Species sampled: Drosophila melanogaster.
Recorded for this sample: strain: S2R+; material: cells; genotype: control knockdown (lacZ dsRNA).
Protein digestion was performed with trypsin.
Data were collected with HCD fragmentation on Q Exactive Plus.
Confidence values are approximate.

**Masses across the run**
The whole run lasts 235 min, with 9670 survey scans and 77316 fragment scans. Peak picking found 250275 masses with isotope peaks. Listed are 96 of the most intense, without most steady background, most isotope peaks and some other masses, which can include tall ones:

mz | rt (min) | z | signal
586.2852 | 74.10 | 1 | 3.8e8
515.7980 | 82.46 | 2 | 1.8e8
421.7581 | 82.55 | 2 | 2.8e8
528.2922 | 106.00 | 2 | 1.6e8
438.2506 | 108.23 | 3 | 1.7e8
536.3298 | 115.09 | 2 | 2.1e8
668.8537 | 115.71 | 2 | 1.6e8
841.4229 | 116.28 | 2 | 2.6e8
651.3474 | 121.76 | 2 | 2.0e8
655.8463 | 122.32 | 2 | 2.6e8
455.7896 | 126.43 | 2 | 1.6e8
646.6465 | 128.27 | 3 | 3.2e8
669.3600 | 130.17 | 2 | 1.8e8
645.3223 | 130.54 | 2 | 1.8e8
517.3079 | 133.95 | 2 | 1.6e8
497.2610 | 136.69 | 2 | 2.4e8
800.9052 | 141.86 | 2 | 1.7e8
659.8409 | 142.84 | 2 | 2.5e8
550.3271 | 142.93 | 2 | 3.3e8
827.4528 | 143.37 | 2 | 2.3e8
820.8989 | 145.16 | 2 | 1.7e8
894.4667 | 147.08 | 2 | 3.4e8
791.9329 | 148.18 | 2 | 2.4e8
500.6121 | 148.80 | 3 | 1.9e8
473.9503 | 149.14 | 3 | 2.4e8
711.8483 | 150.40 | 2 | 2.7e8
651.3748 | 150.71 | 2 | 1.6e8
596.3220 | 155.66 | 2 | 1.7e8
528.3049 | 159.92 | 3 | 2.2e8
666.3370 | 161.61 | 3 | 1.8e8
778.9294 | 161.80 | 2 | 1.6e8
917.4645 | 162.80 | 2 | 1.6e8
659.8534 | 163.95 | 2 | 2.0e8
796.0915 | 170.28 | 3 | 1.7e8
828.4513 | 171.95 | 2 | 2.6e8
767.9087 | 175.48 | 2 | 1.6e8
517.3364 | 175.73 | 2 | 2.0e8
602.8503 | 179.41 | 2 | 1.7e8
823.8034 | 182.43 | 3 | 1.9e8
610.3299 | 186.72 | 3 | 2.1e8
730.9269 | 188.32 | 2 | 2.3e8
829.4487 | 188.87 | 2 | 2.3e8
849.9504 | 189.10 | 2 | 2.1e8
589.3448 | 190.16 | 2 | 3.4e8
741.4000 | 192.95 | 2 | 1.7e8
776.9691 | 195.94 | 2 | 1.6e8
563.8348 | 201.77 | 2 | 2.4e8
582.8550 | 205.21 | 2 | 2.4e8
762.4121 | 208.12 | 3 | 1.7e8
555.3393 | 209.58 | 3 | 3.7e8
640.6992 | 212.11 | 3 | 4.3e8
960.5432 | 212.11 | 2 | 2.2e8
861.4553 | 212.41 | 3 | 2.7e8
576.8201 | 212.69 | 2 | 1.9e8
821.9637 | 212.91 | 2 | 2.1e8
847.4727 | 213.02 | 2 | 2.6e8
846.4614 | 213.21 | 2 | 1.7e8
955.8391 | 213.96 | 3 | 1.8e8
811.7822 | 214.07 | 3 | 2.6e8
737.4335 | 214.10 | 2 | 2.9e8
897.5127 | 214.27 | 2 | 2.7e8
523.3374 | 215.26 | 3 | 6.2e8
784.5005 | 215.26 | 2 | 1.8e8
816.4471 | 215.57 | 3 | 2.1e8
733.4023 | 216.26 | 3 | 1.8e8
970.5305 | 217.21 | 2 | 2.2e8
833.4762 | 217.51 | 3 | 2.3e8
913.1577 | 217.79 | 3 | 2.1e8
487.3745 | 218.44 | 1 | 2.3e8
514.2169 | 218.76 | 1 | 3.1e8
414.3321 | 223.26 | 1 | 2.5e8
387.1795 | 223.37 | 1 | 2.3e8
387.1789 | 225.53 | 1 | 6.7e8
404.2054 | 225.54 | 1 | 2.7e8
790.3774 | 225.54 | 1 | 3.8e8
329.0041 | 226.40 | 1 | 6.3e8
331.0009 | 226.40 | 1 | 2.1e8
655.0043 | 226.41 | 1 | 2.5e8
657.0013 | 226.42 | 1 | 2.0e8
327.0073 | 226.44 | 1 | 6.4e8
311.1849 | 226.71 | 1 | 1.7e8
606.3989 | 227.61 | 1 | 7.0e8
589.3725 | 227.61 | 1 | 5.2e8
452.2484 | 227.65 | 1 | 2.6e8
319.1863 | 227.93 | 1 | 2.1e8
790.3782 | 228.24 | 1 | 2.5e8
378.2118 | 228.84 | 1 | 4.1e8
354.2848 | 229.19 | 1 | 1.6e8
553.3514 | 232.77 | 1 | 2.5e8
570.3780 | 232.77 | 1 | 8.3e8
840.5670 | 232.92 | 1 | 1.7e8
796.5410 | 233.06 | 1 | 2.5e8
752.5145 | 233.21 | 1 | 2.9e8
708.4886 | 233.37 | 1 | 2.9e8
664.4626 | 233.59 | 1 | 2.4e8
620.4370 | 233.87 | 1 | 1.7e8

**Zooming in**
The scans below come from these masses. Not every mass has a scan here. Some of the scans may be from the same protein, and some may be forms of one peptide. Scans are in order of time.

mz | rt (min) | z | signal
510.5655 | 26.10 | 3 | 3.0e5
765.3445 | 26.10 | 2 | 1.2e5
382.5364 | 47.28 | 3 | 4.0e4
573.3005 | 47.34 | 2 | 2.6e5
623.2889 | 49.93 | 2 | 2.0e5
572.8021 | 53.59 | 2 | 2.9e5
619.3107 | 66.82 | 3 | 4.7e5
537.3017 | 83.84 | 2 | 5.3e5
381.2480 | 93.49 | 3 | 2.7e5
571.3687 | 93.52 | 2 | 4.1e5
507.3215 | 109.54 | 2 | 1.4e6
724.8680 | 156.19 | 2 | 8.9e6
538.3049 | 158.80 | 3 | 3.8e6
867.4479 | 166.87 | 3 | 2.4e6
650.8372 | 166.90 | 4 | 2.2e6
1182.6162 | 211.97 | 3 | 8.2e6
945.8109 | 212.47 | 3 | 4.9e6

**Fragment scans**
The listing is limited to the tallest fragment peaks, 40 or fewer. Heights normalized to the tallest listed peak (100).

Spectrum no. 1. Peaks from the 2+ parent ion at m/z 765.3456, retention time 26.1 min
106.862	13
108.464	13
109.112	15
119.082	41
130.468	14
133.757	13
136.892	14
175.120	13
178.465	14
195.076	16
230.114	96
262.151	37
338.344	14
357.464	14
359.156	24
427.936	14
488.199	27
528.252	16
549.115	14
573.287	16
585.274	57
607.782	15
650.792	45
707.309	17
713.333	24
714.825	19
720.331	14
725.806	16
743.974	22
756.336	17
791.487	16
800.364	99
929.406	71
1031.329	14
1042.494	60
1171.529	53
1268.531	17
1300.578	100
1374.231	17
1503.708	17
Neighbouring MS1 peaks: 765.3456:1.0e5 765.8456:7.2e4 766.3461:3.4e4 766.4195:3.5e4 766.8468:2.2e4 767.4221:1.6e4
Putative peptide: TQEELESQGHESR
Estimated probability: 0.99
Peak labels: 175.120 y1, 230.114 b2, 262.151 y2, 359.156 b3, 488.199 b4, 528.252 y4, 585.274 y5, 650.792 y11^2, 713.333 y6, 714.825 y12^2, 756.336 precursor-H2O^2, 800.364 y7, 929.406 y8, 1042.494 y9, 1171.529 y10, 1268.531 b11, 1300.578 y11

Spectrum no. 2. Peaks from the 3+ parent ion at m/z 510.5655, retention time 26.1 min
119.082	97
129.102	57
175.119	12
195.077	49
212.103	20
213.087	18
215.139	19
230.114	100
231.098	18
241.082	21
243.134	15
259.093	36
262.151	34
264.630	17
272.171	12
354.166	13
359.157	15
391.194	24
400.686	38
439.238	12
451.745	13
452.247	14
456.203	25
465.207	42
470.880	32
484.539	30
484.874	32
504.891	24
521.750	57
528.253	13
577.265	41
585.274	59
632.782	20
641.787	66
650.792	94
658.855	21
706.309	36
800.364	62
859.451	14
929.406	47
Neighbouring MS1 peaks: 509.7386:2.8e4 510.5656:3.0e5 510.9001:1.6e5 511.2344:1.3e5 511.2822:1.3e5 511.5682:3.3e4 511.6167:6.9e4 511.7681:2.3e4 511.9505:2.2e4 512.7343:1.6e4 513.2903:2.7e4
The same neutral mass as scan 1, in a different charge state and at about the same time. Recurring here: that scan's b3, y1, y2, y4, y5, y7, y8 and y11^2.
Putative peptide: TQEELESQGHESR
Estimated probability: 0.99
Peak labels: 175.119 y1, 212.103 b2-H2O, 213.087 b2-NH3, 215.139 internal EL-CO, 230.114 b2, 231.098 internal EE-CO, 241.082 internal EE-H2O, 243.134 internal EL, 259.093 internal EE, 262.151 y2, 264.630 y4^2, 359.157 b3, 391.194 y3, 400.686 y7^2, 456.203 y8-H2O^2, 465.207 y8^2, 504.891 precursor-NH3^3, 521.750 y9^2, 528.253 y4, 577.265 y10-H2O^2, 585.274 y5, 641.787 y11-H2O^2, 650.792 y11^2, 706.309 y12-NH3^2, 800.364 y7, 929.406 y8

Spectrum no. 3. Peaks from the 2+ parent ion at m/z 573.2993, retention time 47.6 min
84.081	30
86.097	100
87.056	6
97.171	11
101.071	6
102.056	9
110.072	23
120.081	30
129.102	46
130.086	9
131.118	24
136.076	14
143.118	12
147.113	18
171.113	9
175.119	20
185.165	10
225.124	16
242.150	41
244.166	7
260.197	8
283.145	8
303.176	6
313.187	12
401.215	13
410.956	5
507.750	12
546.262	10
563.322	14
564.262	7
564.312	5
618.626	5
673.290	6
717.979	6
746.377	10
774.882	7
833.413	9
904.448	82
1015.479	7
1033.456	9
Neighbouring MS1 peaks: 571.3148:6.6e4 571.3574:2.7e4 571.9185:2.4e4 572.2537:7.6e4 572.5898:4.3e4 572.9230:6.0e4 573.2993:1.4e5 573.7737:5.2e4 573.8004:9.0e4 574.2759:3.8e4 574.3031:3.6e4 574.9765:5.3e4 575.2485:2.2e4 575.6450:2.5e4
Putative peptide: LQASSLNEQR
Estimated probability: 0.99
Peak labels: 86.097 immonium L/I, 87.056 immonium N, 101.071 immonium Q, 102.056 immonium E, 175.119 y1, 225.124 b2-NH3, 242.150 b2, 303.176 y2, 313.187 b3, 507.750 y9-H2O^2, 546.262 y4, 746.377 y6, 833.413 y7, 904.448 y8, 1015.479 y9-NH3

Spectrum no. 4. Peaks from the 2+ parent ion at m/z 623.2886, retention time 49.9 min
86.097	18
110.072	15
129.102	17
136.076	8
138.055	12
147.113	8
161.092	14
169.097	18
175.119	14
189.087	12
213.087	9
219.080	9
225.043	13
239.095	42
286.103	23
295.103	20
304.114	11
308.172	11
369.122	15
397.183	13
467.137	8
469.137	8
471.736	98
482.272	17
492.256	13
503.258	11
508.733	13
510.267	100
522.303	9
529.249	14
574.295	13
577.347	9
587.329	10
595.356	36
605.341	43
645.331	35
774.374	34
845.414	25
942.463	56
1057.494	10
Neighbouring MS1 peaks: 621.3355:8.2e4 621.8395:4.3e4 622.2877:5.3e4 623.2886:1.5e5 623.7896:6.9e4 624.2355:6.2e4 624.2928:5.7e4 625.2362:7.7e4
Putative peptide: TSDPAEAAEQAR
Estimated probability: 0.99
Peak labels: 161.092 a2, 169.097 internal PA, 175.119 y1, 189.087 b2, 213.087 internal DP, 286.103 b3-H2O, 304.114 b3, 471.736 y9^2, 503.258 y4, 529.249 y10^2, 574.295 y5, 645.331 y6, 774.374 y7, 845.414 y8, 942.463 y9, 1057.494 y10

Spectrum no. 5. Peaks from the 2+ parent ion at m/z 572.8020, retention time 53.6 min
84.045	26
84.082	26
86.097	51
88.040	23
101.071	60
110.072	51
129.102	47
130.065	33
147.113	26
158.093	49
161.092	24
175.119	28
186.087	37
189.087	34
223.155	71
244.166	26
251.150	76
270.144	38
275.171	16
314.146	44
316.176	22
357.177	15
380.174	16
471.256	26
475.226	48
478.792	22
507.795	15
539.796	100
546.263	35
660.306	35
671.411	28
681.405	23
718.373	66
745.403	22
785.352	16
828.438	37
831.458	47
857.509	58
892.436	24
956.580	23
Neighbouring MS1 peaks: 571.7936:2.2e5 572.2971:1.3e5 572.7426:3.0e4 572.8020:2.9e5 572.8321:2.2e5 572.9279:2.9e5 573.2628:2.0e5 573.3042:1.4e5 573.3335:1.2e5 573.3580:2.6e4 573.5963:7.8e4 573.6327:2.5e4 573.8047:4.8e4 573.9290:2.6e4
Putative peptide: NAQISDLQQK
Estimated probability: 0.99
Peak labels: 84.045 immonium Q-NH3, 84.082 immonium K-NH3, 86.097 immonium L/I, 88.040 immonium D, 101.071 immonium Q, 129.102 y1-H2O, 147.113 y1, 158.093 a2, 186.087 b2, 275.171 y2, 314.146 b3, 316.176 y5^2, 357.177 internal DLQ, 471.256 y8-H2O^2, 718.373 y6, 831.458 y7

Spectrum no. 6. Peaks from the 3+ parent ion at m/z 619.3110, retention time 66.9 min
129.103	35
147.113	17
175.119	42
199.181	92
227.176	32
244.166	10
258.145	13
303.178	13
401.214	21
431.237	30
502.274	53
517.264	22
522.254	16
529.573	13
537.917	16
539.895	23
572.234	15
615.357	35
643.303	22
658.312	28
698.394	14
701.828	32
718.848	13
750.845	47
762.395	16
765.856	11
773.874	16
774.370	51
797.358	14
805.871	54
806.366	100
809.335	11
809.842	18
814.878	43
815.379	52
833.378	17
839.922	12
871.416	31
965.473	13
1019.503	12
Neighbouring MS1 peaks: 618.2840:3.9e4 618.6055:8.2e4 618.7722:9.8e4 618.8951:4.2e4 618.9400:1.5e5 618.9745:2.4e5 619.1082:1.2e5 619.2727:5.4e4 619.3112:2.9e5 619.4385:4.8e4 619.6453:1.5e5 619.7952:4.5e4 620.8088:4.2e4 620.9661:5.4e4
Putative peptide: LLQSQHEEQM[+15.9949]LAQQR isolated at M+1
Estimated probability: 0.99
Peak labels: 175.119 y1, 199.181 a2, 227.176 b2, 303.178 y2, 431.237 y3, 502.274 y4, 615.357 y5, 643.303 y10^2, 698.394 y6-CH4SO, 718.848 y12-CH4SO^2, 750.845 y12^2, 762.395 y6, 805.871 y13-H2O^2, 806.366 y13-NH3^2, 814.878 y13^2, 815.379 y13^2 M+1, 871.416 y14^2, 965.473 b8, 1019.503 y8

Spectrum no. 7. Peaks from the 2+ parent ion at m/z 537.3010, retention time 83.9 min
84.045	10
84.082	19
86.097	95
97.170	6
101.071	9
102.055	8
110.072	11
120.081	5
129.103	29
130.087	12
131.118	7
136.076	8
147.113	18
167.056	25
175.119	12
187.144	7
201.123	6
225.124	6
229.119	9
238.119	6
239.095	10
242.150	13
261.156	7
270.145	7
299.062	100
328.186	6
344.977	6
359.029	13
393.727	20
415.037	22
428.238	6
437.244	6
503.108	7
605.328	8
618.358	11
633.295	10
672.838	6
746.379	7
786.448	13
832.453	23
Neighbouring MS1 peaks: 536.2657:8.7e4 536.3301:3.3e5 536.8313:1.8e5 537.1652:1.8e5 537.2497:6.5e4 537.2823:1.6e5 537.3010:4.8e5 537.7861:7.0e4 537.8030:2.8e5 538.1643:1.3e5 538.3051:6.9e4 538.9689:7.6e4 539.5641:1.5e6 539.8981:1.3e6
Putative peptide: IQNLSTEIR
Estimated probability: 0.90
Peak labels: 84.045 immonium E-H2O, 86.097 immonium L/I, 101.071 immonium Q, 102.055 immonium E, 175.119 y1, 225.124 b2-NH3, 242.150 b2, 605.328 y5, 832.453 y7

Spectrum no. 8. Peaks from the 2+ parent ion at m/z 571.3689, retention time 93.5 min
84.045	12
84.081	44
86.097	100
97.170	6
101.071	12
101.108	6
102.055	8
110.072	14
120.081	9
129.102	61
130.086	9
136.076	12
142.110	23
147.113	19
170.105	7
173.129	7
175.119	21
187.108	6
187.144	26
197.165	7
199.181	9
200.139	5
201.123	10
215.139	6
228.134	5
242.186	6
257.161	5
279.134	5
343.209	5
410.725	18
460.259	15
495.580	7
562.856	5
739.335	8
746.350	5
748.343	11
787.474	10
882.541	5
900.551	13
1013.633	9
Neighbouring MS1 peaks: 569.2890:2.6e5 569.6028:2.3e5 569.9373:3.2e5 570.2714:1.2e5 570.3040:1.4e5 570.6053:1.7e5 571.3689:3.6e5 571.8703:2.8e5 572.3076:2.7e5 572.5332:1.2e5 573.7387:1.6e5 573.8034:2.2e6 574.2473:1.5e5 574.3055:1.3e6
Putative peptide: KLITQANLLK
Estimated probability: 0.99
Peak labels: 84.045 immonium Q-NH3, 84.081 immonium K-NH3, 86.097 immonium L/I, 101.071 immonium Q, 101.108 a1, 129.102 y1-H2O, 130.086 y1-NH3, 147.113 y1, 242.186 b2, 562.856 precursor-NH3^2, 787.474 y7, 882.541 b8, 900.551 y8, 1013.633 y9

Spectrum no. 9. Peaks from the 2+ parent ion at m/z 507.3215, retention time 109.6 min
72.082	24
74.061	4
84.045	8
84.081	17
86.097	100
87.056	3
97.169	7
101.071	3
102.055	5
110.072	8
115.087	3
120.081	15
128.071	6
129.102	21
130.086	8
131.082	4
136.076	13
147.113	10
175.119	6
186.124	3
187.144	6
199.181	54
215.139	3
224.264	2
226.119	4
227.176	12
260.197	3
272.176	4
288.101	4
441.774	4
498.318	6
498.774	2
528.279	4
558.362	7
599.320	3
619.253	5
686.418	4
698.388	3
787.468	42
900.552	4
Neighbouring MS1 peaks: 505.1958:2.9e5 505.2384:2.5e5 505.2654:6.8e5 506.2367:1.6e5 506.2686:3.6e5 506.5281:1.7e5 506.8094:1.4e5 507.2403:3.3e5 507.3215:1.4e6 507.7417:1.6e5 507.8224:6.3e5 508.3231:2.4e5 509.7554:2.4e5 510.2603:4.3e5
Against scan 8, this peptide measures about 128.09 Da lighter. The peaks in common include that scan's y1, y7 and y8.
Putative peptide: LITQANLLK
Estimated probability: 0.99
Peak labels: 74.061 immonium T, 84.045 immonium Q-NH3, 84.081 immonium K-NH3, 86.097 immonium L/I, 87.056 immonium N, 101.071 immonium Q, 129.102 y1-H2O, 130.086 y1-NH3, 147.113 y1, 187.144 internal IT-CO, 199.181 a2, 215.139 internal IT, 227.176 b2, 260.197 y2, 441.774 y8-H2O^2, 498.318 precursor-H2O^2, 558.362 y5, 686.418 y6, 787.468 y7, 900.552 y8

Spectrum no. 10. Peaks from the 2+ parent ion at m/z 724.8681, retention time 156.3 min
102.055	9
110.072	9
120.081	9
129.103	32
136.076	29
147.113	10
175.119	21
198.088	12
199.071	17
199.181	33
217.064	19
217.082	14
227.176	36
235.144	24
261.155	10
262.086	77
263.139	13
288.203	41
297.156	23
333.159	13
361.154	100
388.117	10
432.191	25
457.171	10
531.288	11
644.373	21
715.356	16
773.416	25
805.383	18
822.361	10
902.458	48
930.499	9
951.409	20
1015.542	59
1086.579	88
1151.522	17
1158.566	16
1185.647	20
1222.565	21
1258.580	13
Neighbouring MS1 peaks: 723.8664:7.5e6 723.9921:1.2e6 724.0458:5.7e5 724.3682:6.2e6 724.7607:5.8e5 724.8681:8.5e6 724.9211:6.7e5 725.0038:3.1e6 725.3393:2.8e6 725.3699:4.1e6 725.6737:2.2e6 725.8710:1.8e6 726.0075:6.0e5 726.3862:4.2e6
Putative peptide: ILASLEEELEM[+15.9949]R
Estimated probability: 0.90
Peak labels: 102.055 immonium E, 175.119 y1, 199.181 a2, 227.176 b2, 822.361 y6, 951.409 y7, 1151.522 y9, 1158.566 y10-CH4SO, 1222.565 y10
Probable co-eluting peptide: M[+15.9949]NVALEELQDLR, charge 2, m/z 723.87; its peaks: 262.086 b2, 288.203 y2, 361.154 b3, 432.191 b4, 531.288 y4, 644.373 y5, 773.416 y6, 902.458 y7, 1015.542 y8, 1086.579 y9, 1185.647 y10

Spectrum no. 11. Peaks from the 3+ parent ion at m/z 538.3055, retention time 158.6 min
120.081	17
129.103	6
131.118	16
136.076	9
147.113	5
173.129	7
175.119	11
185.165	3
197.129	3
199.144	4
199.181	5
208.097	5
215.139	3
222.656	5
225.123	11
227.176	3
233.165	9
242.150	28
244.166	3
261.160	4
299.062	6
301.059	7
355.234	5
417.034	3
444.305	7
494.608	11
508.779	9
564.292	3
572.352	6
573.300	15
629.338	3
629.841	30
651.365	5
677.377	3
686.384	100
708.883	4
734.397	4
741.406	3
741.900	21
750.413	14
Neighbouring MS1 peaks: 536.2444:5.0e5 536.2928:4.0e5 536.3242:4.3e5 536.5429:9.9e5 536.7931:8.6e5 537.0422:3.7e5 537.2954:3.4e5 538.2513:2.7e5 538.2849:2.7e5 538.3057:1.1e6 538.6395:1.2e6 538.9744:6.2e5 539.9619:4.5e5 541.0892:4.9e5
Putative peptide: LQLLEQEISDLRR
Estimated probability: 0.99
Peak labels: 175.119 y1, 199.181 internal LL-CO, 222.656 y3^2, 225.123 b2-NH3, 227.176 internal LL, 242.150 b2, 355.234 b3, 444.305 y3, 508.779 y8^2, 564.292 y9-H2O^2, 573.300 y9^2, 629.338 y5-NH3, 629.841 y10^2, 677.377 y11-H2O^2, 686.384 y11^2, 741.406 y12-H2O^2, 741.900 y12-NH3^2, 750.413 y12^2

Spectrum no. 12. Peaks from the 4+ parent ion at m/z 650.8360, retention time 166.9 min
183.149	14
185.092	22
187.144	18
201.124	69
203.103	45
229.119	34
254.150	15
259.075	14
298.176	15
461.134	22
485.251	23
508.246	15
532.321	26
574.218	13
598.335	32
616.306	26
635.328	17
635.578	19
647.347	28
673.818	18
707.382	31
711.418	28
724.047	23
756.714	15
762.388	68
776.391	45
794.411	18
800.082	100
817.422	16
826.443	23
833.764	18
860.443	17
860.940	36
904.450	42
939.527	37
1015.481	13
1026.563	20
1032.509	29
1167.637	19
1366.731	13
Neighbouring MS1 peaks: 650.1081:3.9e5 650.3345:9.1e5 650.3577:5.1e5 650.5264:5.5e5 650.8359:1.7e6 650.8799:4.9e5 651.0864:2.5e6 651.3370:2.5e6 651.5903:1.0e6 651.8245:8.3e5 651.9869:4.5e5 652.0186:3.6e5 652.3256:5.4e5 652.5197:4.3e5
Putative peptide: TTLDELRAQLLDAQQQEDAASKR
Estimated probability: 0.99
Peak labels: 185.092 b2-H2O, 201.124 internal LD-CO, 203.103 b2, 229.119 internal LD, 298.176 b3-H2O, 508.246 y9-NH3^2, 532.321 y5, 616.306 y11^2, 647.347 y6, 673.818 y12^2, 724.047 y19^3, 762.388 y20^3, 776.391 y7, 800.082 y21^3, 833.764 y22^3, 904.450 y8, 1015.481 y9-NH3, 1032.509 y9
Probable co-eluting peptide: EM[+15.9949]SDLIIYFR, charge 2, m/z 651.82; its peaks: 485.251 y3, 598.335 y4, 711.418 y5, 939.527 y7, 1026.563 y8

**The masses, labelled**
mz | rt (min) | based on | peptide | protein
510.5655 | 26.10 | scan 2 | TQEELESQGHESR | Klp3A
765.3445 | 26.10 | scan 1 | TQEELESQGHESR | Klp3A
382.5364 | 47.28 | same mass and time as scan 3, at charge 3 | LQASSLNEQR | Klp3A
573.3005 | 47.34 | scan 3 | LQASSLNEQR | Klp3A
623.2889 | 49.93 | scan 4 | TSDPAEAAEQAR | Klp3A
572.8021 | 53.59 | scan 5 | NAQISDLQQK | Klp3A
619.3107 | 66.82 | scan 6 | LLQSQHEEQM[+15.9949]LAQQR isolated at M+1 | Klp3A
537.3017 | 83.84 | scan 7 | IQNLSTEIR | Klp3A
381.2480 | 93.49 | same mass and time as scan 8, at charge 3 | KLITQANLLK | Klp3A
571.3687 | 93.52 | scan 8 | KLITQANLLK | Klp3A
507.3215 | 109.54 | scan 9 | LITQANLLK | Klp3A
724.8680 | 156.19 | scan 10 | ILASLEEELEM[+15.9949]R | Klp3A
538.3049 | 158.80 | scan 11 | LQLLEQEISDLRR | Klp3A
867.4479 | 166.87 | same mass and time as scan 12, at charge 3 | TTLDELRAQLLDAQQQEDAASKR | Klp3A
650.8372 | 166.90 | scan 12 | TTLDELRAQLLDAQQQEDAASKR | Klp3A
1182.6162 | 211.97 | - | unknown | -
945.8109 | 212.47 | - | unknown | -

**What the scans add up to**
- Scans 1, 2, 3, 4, 5, 6, 7, 8, 9, 10, 11 and 12: 11 peptides of EG:BACR25B3.9 protein (Klp3A, Q9XZ29). These scans cover residues 494-506, 621-643, 652-660, 810-843, 883-915 and 918-932 of its 1212 residues.